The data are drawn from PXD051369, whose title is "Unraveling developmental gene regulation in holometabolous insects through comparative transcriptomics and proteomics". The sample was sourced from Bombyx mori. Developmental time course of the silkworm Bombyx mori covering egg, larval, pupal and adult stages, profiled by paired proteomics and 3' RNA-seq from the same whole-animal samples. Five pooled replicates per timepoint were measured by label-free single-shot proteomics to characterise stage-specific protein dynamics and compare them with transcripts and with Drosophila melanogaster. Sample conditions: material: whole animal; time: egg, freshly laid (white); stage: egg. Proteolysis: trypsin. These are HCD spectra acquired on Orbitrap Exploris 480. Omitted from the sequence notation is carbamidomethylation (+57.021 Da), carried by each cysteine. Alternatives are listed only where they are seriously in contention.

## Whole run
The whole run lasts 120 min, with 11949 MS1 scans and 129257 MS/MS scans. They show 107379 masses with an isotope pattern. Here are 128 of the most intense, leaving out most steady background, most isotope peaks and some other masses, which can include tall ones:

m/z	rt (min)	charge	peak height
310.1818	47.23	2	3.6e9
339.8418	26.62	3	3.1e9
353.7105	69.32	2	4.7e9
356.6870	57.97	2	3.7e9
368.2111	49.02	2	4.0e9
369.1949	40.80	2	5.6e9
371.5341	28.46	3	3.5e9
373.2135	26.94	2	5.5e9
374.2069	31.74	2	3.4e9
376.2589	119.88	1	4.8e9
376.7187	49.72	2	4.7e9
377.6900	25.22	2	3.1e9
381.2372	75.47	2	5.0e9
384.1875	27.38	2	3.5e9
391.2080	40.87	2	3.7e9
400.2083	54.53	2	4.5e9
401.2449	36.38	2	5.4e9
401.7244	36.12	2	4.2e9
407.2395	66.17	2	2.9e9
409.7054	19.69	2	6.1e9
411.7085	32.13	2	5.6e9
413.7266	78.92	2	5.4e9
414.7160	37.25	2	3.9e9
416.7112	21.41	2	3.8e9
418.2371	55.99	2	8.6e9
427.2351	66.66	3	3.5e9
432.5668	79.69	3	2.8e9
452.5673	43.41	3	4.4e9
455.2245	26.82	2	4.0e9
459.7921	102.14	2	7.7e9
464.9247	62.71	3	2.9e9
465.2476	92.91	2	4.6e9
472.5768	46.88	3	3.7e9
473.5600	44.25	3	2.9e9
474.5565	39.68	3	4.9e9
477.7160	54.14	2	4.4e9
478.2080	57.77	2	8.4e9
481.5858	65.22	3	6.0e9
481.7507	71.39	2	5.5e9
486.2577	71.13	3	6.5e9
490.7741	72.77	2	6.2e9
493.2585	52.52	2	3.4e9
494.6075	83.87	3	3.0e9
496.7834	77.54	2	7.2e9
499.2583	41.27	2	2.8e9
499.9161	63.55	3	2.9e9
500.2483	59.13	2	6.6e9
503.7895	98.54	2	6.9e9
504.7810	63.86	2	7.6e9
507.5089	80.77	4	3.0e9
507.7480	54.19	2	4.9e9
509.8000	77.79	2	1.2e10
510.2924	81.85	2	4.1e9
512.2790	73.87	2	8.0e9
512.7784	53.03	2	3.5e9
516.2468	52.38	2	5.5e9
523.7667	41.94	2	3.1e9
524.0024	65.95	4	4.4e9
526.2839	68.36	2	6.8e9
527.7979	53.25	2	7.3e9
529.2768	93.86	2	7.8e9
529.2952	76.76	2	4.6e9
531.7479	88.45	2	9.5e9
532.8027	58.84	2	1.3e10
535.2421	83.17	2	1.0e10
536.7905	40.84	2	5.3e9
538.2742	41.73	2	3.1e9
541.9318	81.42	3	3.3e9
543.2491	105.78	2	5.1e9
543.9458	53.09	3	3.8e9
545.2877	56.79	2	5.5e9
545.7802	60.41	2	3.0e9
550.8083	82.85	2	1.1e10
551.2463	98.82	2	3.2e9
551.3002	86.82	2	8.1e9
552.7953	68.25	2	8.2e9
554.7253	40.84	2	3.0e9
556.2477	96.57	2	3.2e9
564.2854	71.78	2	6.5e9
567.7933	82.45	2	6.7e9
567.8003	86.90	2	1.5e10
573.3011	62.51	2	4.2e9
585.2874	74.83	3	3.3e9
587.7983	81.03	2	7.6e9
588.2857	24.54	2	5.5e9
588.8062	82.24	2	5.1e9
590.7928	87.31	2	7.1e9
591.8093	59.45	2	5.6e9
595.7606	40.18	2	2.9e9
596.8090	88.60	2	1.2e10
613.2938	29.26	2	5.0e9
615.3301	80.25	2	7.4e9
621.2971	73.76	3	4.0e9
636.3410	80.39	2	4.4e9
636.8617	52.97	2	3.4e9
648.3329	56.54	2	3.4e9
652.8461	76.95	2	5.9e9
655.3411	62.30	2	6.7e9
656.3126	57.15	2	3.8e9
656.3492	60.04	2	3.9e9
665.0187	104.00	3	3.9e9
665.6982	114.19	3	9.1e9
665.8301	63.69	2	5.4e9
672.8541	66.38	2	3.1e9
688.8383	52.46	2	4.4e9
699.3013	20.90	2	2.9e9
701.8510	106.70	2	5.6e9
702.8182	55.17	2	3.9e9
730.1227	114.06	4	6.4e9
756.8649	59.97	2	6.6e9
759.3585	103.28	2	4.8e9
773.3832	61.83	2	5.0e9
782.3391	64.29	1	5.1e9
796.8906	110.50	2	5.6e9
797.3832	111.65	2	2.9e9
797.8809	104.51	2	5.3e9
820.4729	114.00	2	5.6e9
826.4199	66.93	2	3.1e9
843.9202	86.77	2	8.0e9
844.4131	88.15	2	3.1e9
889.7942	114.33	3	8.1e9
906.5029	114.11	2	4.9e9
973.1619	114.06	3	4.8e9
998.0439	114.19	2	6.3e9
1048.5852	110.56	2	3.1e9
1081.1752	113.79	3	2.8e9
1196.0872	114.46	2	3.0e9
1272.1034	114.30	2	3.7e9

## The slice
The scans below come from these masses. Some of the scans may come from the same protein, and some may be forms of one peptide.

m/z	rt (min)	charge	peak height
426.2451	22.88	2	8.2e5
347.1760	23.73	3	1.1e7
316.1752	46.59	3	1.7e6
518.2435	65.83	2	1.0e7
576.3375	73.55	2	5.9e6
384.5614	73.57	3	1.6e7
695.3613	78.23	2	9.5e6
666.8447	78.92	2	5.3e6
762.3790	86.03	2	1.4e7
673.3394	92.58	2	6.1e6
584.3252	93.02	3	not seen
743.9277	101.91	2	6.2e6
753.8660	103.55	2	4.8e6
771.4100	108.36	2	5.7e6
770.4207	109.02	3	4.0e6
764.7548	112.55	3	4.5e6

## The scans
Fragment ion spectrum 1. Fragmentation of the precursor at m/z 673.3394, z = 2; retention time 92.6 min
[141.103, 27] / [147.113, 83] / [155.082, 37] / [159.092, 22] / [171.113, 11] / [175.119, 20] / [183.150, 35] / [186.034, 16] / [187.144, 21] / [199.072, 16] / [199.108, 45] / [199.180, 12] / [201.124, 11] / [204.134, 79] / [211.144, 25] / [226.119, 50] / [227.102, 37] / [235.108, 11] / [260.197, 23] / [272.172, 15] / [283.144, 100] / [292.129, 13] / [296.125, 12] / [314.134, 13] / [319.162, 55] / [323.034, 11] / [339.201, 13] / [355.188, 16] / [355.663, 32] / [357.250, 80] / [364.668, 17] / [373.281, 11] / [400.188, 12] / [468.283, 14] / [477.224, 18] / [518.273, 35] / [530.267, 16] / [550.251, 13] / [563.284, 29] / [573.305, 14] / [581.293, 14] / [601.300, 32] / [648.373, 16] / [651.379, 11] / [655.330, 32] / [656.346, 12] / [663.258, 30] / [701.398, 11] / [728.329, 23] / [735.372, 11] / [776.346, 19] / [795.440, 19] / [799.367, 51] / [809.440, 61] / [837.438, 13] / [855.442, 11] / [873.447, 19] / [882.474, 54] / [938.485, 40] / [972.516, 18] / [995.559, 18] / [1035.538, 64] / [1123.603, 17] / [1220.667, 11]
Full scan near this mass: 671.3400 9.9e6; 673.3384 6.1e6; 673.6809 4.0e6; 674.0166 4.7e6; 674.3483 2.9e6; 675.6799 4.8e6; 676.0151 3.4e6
Peak labels: y1 (147.113) | y2 (260.197) | y3 (373.281) | y5 (651.379) | y7 (809.440) | y8 (938.485) | y9 (1035.538) | y9++ (518.273) | a2 (283.144) | internal PES-H2O (296.125) | internal PES (314.134)
Call: FYPESAYDLIK
Match confidence: confident, 99%
Source protein: CRAL-TRIO domain-containing protein (A0A8R1WMZ9)

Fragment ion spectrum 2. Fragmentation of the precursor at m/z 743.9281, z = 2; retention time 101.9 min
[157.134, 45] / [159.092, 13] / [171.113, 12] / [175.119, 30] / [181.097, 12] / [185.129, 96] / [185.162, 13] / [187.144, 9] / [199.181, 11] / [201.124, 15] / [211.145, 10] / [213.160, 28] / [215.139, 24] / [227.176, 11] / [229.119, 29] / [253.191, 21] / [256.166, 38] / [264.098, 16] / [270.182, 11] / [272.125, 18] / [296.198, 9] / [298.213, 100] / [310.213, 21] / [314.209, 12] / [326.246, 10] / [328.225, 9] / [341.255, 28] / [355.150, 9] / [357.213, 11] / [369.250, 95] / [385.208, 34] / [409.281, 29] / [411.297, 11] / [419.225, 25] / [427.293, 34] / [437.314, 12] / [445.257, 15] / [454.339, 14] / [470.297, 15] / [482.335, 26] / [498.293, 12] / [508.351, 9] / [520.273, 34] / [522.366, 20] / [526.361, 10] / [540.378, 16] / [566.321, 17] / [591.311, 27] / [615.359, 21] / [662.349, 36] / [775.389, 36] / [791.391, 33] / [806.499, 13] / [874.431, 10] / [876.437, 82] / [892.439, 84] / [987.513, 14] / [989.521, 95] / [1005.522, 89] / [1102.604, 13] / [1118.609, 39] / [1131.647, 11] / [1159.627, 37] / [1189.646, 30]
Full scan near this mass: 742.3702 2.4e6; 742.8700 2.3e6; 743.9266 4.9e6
Peak labels: y4 (419.225) | y5 (520.273) | y6 (591.311) | y7 (662.349) | y8 (791.391) | y9 (892.439) | y10 (1005.522) | y11 (1118.609) | y12 (1189.646) | b2 (185.129) | b3 (298.213) | b4 (369.250) | b5 (482.335) | y9-H2O (874.431) | y10-H2O (987.513) | a2 (157.134) | a4 (341.255) | a5 (454.339) | internal LT-CO (187.144) | internal IL-CO (199.181) | internal LT (215.139) | internal IL (227.176) | internal ALA (256.166) | internal EAA (272.125) | internal ILT-H2O (310.213) | internal ILT (328.225) | internal LAIL (411.297)
Call: LALAILTEAATGNTK
Match confidence: confident, 99%
Source protein: Serpin domain-containing protein (693100, A0A8R2QXL9)

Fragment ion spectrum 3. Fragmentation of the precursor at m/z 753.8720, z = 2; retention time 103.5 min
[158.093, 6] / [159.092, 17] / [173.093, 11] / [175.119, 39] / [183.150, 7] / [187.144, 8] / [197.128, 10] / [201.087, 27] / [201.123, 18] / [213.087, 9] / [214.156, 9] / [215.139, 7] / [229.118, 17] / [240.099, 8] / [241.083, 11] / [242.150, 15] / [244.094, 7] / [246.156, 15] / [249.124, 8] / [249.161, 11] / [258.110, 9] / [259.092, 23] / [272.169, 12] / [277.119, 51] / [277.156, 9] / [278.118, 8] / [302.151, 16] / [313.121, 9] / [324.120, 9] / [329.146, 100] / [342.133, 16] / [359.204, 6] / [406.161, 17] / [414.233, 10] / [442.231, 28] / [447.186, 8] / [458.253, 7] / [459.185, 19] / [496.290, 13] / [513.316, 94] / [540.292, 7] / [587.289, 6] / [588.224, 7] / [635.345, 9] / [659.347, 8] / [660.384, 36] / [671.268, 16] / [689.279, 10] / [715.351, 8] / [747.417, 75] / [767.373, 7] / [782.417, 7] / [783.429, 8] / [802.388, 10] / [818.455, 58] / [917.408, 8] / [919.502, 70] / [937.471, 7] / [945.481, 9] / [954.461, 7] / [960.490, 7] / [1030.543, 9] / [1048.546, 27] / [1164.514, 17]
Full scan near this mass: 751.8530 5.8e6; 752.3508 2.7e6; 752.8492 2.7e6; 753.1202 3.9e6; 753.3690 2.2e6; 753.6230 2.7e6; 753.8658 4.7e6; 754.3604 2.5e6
Peak labels: y1 (175.119) | y2 (246.156) | y5 (513.316) | y6 (660.384) | y7 (747.417) | y8 (818.455) | y9 (919.502) | y10 (1048.546) | b4 (459.185) | b6 (689.279) | y1-NH3 (158.093) | y5-NH3 (496.290) | y10-H2O (1030.543) | b3-NH3 (313.121) | b6-H2O (671.268) | a3 (302.151) | internal TA (173.093) | internal EE-H2O (241.083) | internal GLA (242.150) | internal FE-CO (249.124) | internal EE (259.092) | internal FE (277.119) | internal FEE (406.161)
Call: (pyro)-QAFEETASFPGLAR
Match confidence: probable, 90%
Source protein: Serpin domain-containing protein (693100, A0A8R2QXL9)

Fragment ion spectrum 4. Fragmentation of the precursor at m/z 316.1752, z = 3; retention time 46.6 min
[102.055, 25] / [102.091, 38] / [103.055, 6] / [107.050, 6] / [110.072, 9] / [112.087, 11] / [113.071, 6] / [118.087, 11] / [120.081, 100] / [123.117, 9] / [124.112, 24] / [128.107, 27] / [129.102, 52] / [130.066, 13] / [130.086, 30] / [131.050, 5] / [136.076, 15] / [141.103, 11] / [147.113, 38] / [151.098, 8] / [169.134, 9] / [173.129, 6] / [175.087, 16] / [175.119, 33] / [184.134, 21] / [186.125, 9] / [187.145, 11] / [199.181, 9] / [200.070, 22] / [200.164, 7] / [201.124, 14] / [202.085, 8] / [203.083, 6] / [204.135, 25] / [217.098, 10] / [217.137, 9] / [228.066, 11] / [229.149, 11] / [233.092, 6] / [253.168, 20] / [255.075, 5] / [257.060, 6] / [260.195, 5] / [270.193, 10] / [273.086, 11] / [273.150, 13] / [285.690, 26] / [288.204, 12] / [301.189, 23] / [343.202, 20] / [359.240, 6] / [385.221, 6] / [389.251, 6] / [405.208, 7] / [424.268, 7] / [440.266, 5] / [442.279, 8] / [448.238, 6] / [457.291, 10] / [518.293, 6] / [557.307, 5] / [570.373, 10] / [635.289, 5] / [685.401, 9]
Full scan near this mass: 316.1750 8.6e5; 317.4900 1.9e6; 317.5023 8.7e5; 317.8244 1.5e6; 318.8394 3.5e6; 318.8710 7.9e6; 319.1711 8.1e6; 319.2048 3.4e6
Peak labels: y1 (147.113) | y2 (204.135) | y3 (301.189) | y3++ (151.098) | y4 (457.291) | y4++ (229.149) | y5 (570.373) | y5++ (285.690) | y6 (685.401) | y6++ (343.202) | y1-H2O (129.102) | y1-NH3 (130.086) | y2-H2O (186.125) | y4-NH3 (440.266) | internal DLR (385.221) | internal LRPG (424.268) | imm R-NH3 (112.087) | imm F (120.081)
Call: NFDLRPGK
Match confidence: confident, 99%
Source protein: S-adenosylmethionine synthase (733097, Q1HQB5)

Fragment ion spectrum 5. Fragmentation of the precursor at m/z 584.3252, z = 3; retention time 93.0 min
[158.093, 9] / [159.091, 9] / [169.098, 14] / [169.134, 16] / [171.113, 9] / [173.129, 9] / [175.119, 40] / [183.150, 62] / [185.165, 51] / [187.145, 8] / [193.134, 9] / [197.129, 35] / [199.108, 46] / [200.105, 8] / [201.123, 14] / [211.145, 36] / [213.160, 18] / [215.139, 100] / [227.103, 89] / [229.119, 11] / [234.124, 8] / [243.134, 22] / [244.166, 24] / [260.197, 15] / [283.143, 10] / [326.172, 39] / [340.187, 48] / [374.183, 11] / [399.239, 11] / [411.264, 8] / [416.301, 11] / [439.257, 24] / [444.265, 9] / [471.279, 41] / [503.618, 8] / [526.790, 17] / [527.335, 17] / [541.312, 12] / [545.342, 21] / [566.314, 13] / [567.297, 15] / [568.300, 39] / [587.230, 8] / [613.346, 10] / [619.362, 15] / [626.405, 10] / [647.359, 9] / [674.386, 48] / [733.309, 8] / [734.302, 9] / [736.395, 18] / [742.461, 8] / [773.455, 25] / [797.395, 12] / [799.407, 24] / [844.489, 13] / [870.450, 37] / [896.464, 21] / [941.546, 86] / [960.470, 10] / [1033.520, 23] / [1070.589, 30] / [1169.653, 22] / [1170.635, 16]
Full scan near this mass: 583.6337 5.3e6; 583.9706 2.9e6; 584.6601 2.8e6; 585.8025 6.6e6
Peak labels: y1 (175.119) | y3 (416.301) | y4 (545.342) | y5 (674.386) | y6 (773.455) | y7 (844.489) | y8 (941.546) | y8++ (471.279) | y9 (1070.589) | y10 (1169.653) | y13+++ (503.618) | y14+++ (541.312) | b2 (243.134) | b3 (340.187) | y1-NH3 (158.093) | y4-H2O (527.335) | y9-H2O++ (526.790) | a2 (215.139) | internal VEP (326.172) | internal PEIV (439.257) | internal PEIVE (568.300)
Call: EIPEIVEPAVEELKR
Match confidence: confident, 99%
Source protein: CRAL-TRIO domain-containing protein (A0A8R1WMZ9)

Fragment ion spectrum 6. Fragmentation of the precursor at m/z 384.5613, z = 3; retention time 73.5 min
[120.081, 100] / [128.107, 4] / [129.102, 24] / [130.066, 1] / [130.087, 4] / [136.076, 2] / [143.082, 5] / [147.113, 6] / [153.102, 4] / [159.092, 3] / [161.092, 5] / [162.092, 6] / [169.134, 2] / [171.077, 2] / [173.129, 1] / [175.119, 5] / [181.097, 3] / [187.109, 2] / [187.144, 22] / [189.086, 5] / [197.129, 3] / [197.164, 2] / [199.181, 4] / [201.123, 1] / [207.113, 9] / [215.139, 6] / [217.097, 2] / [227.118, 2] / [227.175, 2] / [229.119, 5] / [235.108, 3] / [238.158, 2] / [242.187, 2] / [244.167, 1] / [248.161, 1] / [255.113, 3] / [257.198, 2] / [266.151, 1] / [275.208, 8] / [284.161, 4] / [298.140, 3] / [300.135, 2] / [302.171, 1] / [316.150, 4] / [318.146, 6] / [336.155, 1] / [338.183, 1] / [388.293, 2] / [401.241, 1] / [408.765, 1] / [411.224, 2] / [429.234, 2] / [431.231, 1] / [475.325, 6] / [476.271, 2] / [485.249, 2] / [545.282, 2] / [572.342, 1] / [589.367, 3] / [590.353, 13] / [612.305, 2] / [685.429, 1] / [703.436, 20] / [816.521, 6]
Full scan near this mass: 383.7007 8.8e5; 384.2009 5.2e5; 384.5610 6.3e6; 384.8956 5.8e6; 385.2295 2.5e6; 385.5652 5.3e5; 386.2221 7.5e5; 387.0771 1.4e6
Peak labels: y1 (147.113) | y2 (275.208) | y3 (388.293) | y4 (475.325) | y5 (590.353) | y6 (703.436) | y7 (816.521) | y7++ (408.765) | b2 (235.108) | b3 (336.155) | y1-H2O (129.102) | y1-NH3 (130.087) | y2-H2O (257.198) | y5-H2O (572.342) | y6-H2O (685.429) | b2-H2O (217.097) | b3-H2O (318.146) | b4-H2O (431.231) | a2 (207.113) | internal ST-CO (161.092) | internal ST-H2O (171.077) | internal SL-CO (173.129) | internal TI-CO (187.144) | internal ST (189.086) | internal TI-H2O (197.129) | internal II-CO (199.181) | internal SL (201.123) | internal TI (215.139) | internal II (227.175) | internal ID (229.119) | internal LK (242.187) | internal STI-H2O (284.161) | internal IDS-H2O (298.140) | internal STI (302.171) | internal IDS (316.150) | internal IIDS (429.234) | imm F (120.081)
Call: FSTIIDSLKK
Match confidence: confident, 99%
Source protein: Serpin domain-containing protein (693100, A0A8R2QXL9)

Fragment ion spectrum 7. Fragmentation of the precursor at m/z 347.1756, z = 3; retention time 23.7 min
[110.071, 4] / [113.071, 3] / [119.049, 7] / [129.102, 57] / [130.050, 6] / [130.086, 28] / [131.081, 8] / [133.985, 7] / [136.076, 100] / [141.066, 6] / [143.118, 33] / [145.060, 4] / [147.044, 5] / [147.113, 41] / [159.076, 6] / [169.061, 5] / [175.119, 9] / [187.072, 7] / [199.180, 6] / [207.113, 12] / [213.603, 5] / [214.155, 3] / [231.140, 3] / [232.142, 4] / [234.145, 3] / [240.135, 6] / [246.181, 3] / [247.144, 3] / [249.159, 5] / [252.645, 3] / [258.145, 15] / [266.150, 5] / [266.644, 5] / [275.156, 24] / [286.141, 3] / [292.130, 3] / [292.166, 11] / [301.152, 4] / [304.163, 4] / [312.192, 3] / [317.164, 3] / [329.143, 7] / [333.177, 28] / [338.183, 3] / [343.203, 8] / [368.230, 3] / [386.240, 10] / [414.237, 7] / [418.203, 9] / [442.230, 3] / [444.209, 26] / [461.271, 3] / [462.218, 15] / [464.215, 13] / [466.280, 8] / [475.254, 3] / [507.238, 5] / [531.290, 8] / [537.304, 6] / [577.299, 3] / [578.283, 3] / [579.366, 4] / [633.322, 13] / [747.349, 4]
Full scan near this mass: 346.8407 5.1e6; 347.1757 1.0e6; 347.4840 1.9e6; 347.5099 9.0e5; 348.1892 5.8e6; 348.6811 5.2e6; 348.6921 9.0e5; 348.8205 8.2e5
Peak labels: nothing assigned
Call: no peptide assigned

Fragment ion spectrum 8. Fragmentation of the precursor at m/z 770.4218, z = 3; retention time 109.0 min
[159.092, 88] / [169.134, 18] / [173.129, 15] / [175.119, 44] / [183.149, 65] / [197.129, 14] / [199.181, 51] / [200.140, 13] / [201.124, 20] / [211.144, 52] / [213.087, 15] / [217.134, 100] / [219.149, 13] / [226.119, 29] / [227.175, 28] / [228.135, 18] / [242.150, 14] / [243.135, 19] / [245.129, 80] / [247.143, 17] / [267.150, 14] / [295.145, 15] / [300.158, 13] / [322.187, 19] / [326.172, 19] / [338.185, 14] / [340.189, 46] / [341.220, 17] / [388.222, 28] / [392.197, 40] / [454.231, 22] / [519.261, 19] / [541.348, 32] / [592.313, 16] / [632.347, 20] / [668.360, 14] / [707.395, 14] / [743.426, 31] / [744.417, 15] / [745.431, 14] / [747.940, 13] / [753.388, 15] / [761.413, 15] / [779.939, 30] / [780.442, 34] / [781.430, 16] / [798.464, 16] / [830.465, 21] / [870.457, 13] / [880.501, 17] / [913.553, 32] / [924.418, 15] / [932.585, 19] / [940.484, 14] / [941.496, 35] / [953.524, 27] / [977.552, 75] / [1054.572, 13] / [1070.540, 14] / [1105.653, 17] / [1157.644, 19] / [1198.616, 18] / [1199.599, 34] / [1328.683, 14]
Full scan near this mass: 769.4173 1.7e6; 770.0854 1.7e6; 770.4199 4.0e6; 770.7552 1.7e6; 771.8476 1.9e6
Peak labels: y6 (781.430) | y7 (880.501) | y8 (977.552) | y9 (1105.653) | y13++ (779.939) | y14++ (830.465) | y16++ (953.524) | y8-CH4SO (913.553) | y13-CH4SO++ (747.940) | y14-CH4SO++ (798.464) | a3 (228.135) | y13++ isotope (780.442)
Call: SAPFFVTPDLQKPVLFM(ox)NIK picked at isotope +1
Match confidence: probable, 90%
Source protein: Serpin domain-containing protein (693100, A0A8R2QXL9)

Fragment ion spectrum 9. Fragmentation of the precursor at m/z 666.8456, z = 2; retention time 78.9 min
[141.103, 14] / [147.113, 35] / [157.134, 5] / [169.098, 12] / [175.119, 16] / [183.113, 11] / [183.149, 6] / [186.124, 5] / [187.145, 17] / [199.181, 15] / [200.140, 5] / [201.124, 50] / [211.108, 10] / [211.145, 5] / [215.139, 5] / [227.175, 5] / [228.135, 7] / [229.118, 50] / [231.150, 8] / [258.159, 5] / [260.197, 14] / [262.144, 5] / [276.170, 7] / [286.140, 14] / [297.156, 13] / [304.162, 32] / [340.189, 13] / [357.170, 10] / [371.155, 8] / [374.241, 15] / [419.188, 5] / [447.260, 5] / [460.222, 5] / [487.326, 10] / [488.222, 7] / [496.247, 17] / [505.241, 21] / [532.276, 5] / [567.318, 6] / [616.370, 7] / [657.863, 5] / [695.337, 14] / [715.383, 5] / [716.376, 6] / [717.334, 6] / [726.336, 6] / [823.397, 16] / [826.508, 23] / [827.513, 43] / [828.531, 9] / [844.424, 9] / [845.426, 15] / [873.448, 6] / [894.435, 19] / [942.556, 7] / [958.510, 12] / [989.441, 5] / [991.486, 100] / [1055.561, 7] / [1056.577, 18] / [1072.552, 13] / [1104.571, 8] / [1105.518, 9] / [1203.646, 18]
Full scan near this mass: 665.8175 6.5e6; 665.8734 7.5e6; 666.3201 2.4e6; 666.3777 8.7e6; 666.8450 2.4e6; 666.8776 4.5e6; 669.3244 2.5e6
Peak labels: y1 (175.119) | y2 (304.162) | y3 (419.188) | y4 (532.276) | y5 (695.337) | y6 (823.397) | y7 (894.435) | y8 (991.486) | y8++ (496.247) | y9 (1104.571) | y10 (1203.646) | b2 (229.118) | b2-H2O (211.108) | a2 (201.124) | internal PA-CO (141.103) | internal PA (169.098) | internal IP-CO (183.149) | internal IP (211.145) | internal PAQ (297.156) | internal PAQY (460.222)
Call: EVIPAQYLDER
Match confidence: confident, 99%
Source protein: S-adenosylmethionine synthase (733097, Q1HQB5)
Likely co-fragmented peptide: KFNDPIEINLK/2 at m/z 665.87, with y1 (147.113) | y2 (260.197) | b2 (276.170) | y3 (374.241) | y4 (487.326) | b4 (505.241) | y5 (616.370) | b6 (715.383) | y7 (826.508) | b7 (844.424)

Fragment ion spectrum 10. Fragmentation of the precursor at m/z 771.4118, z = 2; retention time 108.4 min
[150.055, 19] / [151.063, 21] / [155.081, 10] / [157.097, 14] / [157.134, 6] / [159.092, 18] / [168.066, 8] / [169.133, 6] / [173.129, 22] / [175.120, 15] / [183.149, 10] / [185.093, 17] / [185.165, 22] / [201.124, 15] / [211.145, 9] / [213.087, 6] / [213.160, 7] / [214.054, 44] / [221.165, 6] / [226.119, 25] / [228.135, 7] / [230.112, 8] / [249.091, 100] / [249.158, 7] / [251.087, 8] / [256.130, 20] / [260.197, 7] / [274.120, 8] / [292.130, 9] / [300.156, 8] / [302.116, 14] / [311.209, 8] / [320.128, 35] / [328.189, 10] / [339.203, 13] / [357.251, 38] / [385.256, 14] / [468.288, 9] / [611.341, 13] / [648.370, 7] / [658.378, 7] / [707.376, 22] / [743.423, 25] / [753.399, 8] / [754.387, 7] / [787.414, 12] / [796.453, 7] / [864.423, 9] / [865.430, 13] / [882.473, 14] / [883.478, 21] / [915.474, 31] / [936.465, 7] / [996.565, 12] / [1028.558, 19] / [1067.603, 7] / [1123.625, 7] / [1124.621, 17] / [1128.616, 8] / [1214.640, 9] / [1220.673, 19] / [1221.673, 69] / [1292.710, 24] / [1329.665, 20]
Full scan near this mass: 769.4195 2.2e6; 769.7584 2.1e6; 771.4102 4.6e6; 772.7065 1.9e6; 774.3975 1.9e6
Peak labels: y1 (175.120) | y3 (385.256) | y5 (658.378) | y6 (787.414) | y7 (915.474) | y8 (1028.558) | y9 (1214.640) | y10 (1329.665) | b2 (213.160) | b3 (328.189) | a2 (185.165) | imm W (159.092)
Call: IVDWLQECIPLR
Match confidence: confident, 99%
Source protein: CRAL-TRIO domain-containing protein (A0A8R1WMZ9)

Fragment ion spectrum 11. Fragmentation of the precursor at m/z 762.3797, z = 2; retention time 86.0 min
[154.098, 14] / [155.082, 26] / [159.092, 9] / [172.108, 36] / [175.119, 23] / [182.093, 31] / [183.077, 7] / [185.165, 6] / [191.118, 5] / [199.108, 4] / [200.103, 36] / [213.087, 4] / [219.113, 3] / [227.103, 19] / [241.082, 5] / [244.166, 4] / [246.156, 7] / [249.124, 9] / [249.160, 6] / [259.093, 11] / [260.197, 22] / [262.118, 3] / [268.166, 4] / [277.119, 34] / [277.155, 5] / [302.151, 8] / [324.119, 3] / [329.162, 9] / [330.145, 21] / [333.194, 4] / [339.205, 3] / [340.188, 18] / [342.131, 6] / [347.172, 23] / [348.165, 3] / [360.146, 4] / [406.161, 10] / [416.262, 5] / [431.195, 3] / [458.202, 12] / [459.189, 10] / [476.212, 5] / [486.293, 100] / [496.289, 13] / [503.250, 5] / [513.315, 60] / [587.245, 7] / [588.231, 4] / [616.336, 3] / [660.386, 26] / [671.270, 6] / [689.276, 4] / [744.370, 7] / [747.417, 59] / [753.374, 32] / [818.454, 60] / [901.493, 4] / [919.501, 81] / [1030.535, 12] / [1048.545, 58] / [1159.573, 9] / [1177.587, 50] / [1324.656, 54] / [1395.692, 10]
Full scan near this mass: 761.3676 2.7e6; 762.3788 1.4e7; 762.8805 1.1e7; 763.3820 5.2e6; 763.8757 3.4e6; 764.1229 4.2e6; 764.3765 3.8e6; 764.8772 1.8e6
Compared with scan 3, this peptide measures about 17.02 Da heavier. Recurring here: that scan's y1, y2, y5, y6, y7, y8, y9 and y10. Moved by the same mass: scan 3's b4 to 476.212.
Peak labels: y1 (175.119) | y2 (246.156) | y4 (416.262) | y5 (513.315) | y6 (660.386) | y7 (747.417) | y8 (818.454) | y9 (919.501) | y10 (1048.545) | y11 (1177.587) | y12 (1324.656) | y13 (1395.692) | b2 (200.103) | b3 (347.172) | b4 (476.212) | y5-NH3 (496.289) | y9-H2O (901.493) | y10-H2O (1030.535) | y11-H2O (1159.573) | b2-H2O (182.093) | b2-NH3 (183.077) | b3-H2O (329.162) | b3-NH3 (330.145) | b4-H2O (458.202) | b4-NH3 (459.189) | b5-H2O (587.245) | b5-NH3 (588.231) | b6-NH3 (689.276) | a2 (172.108) | precursor-H2O++ (753.374) | internal PG (155.082) | internal AF-CO (191.118) | internal AF (219.113) | internal EE-H2O (241.082) | internal FE-CO (249.124) | internal EE (259.093) | internal PGL (268.166) | internal FE (277.119) | internal FPG (302.151) | internal PGLA (339.205) | internal FEE (406.161)
Call: QAFEETASFPGLAR
Match confidence: confident, 99%
Source protein: Serpin domain-containing protein (693100, A0A8R2QXL9)

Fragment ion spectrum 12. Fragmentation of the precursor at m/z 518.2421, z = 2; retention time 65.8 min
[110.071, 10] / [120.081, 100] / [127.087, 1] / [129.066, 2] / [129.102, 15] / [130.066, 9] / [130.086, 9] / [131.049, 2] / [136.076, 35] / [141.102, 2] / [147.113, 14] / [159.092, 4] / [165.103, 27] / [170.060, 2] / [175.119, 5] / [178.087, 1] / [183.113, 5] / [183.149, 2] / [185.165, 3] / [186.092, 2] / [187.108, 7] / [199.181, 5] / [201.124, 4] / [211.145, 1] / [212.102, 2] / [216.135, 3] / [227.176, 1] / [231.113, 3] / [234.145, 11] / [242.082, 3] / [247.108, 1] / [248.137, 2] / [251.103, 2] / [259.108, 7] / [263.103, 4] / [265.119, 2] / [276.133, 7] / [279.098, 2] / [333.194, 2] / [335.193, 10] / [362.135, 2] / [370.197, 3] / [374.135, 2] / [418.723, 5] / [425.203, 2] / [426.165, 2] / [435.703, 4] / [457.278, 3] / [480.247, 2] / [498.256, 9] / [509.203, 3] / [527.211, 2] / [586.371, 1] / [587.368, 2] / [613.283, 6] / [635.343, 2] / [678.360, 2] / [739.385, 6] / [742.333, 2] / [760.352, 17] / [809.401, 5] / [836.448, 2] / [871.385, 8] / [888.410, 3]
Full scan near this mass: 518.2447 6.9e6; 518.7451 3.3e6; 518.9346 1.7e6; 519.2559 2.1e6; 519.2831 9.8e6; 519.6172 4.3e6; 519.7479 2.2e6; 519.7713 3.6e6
Peak labels: y1 (147.113) | y2 (234.145) | y3 (335.193) | y4 (498.256) | y5 (613.283) | y6 (760.352) | y7 (888.410) | b2 (276.133) | y1-H2O (129.102) | y1-NH3 (130.086) | y2-H2O (216.135) | y4-H2O (480.247) | y7-NH3 (871.385) | y7-H2O++ (435.703) | b2-NH3 (259.108) | a2 (248.137) | internal YT-H2O (247.108) | internal DY-CO (251.103) | internal FD (263.103) | internal YT (265.119) | internal DY (279.098) | internal FDY (426.165) | internal FDYT (527.211) | imm F (120.081) | imm Y (136.076)
Call: FQFDYTSK
Match confidence: confident, 99%
Source protein: Serpin domain-containing protein (693100, A0A8R2QXL9)

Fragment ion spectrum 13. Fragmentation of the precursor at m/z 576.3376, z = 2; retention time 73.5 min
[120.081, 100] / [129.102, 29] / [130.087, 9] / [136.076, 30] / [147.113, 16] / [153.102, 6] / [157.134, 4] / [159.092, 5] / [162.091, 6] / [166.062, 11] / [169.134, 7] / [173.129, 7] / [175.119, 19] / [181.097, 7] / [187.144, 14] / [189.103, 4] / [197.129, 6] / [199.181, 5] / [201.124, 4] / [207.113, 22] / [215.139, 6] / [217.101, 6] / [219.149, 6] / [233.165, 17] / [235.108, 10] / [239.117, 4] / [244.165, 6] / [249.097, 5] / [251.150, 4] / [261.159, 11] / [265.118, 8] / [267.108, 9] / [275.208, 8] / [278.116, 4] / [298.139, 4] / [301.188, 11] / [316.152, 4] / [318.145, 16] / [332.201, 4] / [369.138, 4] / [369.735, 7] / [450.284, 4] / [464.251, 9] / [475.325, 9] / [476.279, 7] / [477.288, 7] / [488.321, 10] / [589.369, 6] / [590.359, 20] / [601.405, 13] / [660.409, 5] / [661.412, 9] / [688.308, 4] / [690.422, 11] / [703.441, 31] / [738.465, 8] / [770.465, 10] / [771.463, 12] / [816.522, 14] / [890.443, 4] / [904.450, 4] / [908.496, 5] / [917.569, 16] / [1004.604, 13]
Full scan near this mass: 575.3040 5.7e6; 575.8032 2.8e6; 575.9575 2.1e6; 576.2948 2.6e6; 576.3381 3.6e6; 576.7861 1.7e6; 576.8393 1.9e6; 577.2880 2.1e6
The same neutral mass as scan 6, in a different charge state and at about the same time. Shared peaks include scan 6's b2, y1, y2, y4, y5, y6 and y7.
Peak labels: y1 (147.113) | y2 (275.208) | y4 (475.325) | y5 (590.359) | y6 (703.441) | y7 (816.522) | y8 (917.569) | y9 (1004.604) | b2 (235.108) | y1-H2O (129.102) | y1-NH3 (130.087) | y8-H2O++ (450.284) | b2-H2O (217.101) | b3-H2O (318.145) | a2 (207.113) | internal SL-CO (173.129) | internal TI-CO (187.144) | internal TI-H2O (197.129) | internal SL (201.124) | internal TI (215.139) | internal IDS-H2O (298.139) | internal IDS (316.152) | imm F (120.081)
Call: FSTIIDSLKK
Match confidence: confident, 99%
Source protein: Serpin domain-containing protein (693100, A0A8R2QXL9)

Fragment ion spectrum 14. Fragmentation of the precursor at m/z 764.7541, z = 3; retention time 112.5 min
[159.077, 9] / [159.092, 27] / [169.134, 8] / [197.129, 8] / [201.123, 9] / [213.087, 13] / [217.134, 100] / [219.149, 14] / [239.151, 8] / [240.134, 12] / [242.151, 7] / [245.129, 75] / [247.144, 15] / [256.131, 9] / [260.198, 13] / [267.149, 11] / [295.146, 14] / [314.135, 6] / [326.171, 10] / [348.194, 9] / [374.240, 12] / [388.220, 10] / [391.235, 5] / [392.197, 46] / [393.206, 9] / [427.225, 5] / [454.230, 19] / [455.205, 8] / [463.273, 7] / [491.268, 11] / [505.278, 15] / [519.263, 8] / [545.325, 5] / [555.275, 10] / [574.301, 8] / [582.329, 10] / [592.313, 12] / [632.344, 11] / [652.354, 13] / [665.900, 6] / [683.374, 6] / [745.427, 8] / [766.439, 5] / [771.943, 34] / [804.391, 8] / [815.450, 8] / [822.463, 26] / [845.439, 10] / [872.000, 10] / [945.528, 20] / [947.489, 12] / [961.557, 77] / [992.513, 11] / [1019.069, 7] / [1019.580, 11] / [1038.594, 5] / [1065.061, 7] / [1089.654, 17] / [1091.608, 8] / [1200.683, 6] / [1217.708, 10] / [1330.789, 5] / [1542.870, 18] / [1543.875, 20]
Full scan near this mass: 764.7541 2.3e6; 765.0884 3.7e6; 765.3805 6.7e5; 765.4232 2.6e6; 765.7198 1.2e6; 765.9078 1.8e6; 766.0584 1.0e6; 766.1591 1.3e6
Peak labels: y2 (260.198) | y3 (374.240) | y4 (505.278) | y5 (652.354) | y8 (961.557) | y9 (1089.654) | y9++ (545.325) | y10 (1217.708) | y11 (1330.789) | y11++ (665.900) | y13 (1542.870) | y13++ (771.943) | y14++ (822.463) | y15++ (872.000) | y16++ (945.528) | y17++ (1019.069) | b2 (159.077) | b3 (256.131) | y10-NH3 (1200.683) | b19-NH3++ (1065.061) | internal TPD (314.135) | internal PDL (326.171) | internal FVT (348.194) | internal PFF (392.197) | internal PDLQ (454.230) | internal PFFV (491.268) | internal PDLQK (582.329) | internal PFFVT (592.313) | y13 isotope (1543.875)
Call: SAPFFVTPDLQKPVLFMNIK
Match confidence: confident, 99%
Source protein: Serpin domain-containing protein (693100, A0A8R2QXL9)

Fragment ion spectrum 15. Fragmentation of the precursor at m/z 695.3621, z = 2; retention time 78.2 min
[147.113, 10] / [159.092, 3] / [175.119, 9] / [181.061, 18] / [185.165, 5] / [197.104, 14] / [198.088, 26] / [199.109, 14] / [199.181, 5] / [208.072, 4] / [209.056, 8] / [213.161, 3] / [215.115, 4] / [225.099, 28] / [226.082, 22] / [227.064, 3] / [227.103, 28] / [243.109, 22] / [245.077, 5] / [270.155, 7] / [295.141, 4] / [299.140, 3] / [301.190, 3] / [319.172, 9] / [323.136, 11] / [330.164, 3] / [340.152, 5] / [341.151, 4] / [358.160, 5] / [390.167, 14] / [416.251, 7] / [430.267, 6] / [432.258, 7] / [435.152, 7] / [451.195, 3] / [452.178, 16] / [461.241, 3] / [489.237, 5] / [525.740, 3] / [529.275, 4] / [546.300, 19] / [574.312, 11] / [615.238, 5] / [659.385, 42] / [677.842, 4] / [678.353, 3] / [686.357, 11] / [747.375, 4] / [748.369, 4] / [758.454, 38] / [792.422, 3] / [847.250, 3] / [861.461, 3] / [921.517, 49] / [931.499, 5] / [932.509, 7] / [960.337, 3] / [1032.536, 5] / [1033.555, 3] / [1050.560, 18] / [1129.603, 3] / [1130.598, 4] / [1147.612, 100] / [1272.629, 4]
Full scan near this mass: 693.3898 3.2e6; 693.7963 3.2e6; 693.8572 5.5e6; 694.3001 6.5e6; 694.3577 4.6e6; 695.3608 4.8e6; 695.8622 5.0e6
Peak labels: y1 (175.119) | y3 (319.172) | y4 (432.258) | y5 (546.300) | y6 (659.385) | y7 (758.454) | y8 (921.517) | y9 (1050.560) | y10 (1147.612) | y10++ (574.312) | b2 (243.109) | y5-NH3 (529.275) | y10-H2O (1129.603) | b2-H2O (225.099) | b2-NH3 (226.082) | b3-NH3 (323.136) | b4-H2O (451.195) | b4-NH3 (452.178) | b5-NH3 (615.238) | a2 (215.115) | precursor-H2O++ (686.357) | internal VL-CO (185.165) | internal PE-CO (199.109) | internal VL (213.161) | internal PE (227.103) | internal PEY (390.167) | internal PEYV (489.237)
Call: QNPEYVLNLGSR
Match confidence: confident, 99%
Source protein: Serpin domain-containing protein (693100, A0A8R2QXL9)

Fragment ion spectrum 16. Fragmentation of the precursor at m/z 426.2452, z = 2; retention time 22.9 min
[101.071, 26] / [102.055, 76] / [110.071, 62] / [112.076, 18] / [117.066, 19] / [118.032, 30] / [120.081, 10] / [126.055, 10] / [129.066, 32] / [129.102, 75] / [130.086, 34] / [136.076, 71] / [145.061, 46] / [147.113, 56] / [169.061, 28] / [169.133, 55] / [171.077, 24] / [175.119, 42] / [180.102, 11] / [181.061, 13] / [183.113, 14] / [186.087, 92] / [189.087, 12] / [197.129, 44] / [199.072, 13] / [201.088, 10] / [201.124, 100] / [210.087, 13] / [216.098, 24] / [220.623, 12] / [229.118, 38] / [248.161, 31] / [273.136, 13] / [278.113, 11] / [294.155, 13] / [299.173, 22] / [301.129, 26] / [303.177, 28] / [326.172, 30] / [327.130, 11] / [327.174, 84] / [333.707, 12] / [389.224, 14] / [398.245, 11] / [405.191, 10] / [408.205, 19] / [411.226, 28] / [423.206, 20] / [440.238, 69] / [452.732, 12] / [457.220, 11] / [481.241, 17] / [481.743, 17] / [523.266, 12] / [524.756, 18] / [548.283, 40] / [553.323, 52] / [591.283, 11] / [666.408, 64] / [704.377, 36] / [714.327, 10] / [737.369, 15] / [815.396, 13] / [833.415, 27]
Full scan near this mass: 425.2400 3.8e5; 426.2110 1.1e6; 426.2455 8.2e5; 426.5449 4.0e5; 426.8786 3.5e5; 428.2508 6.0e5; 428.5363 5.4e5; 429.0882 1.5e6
Peak labels: y1 (175.119) | y2 (303.177) | y3 (440.238) | y4 (553.323) | y5 (666.408) | y5++ (333.707) | b2 (186.087) | b3 (299.173) | y3-NH3 (423.206) | y6-NH3++ (389.224) | b2-NH3 (169.061) | imm Q (101.071) | imm H (110.071)
Call: GQLLHQR
Match confidence: confident, 99%
Source protein: Serpin domain-containing protein (693100, A0A8R2QXL9)

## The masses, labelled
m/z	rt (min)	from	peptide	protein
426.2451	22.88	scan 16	GQLLHQR	Serpin domain-containing protein (A0A8R2QXL9)
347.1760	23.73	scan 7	unassigned	-
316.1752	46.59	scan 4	NFDLRPGK	S-adenosylmethionine synthase (Q1HQB5)
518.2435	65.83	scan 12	FQFDYTSK	Serpin domain-containing protein (A0A8R2QXL9)
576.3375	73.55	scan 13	FSTIIDSLKK	Serpin domain-containing protein (A0A8R2QXL9)
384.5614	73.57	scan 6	FSTIIDSLKK	Serpin domain-containing protein (A0A8R2QXL9)
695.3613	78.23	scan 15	QNPEYVLNLGSR	Serpin domain-containing protein (A0A8R2QXL9)
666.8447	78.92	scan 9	EVIPAQYLDER	S-adenosylmethionine synthase (Q1HQB5)
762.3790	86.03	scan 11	QAFEETASFPGLAR	Serpin domain-containing protein (A0A8R2QXL9)
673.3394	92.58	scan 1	FYPESAYDLIK	CRAL-TRIO domain-containing protein (A0A8R1WMZ9)
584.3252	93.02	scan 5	EIPEIVEPAVEELKR	CRAL-TRIO domain-containing protein (A0A8R1WMZ9)
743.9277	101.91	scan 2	LALAILTEAATGNTK	Serpin domain-containing protein (A0A8R2QXL9)
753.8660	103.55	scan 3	(pyro)-QAFEETASFPGLAR	Serpin domain-containing protein (A0A8R2QXL9)
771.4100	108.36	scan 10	IVDWLQECIPLR	CRAL-TRIO domain-containing protein (A0A8R1WMZ9)
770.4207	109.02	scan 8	SAPFFVTPDLQKPVLFM(ox)NIK picked at isotope +1	Serpin domain-containing protein (A0A8R2QXL9)
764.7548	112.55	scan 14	SAPFFVTPDLQKPVLFMNIK	Serpin domain-containing protein (A0A8R2QXL9)

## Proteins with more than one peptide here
- Scans 1, 5 and 10: 3 peptides of CRAL-TRIO domain-containing protein (A0A8R1WMZ9). These scans cover residues 60-74, 101-111 and 220-231 of its 322 residues.
- Scans 2, 3, 6, 8, 11, 12, 13, 14, 15 and 16: 7 peptides of Serpin domain-containing protein (693100, A0A8R2QXL9). These scans cover residues 109-123, 143-164, 253-272, 339-346 and 358-378 of its 873 residues.
- Scans 4 and 9: 2 peptides of S-adenosylmethionine synthase (733097, Q1HQB5). These scans cover residues 237-247 and 360-367 of its 404 residues.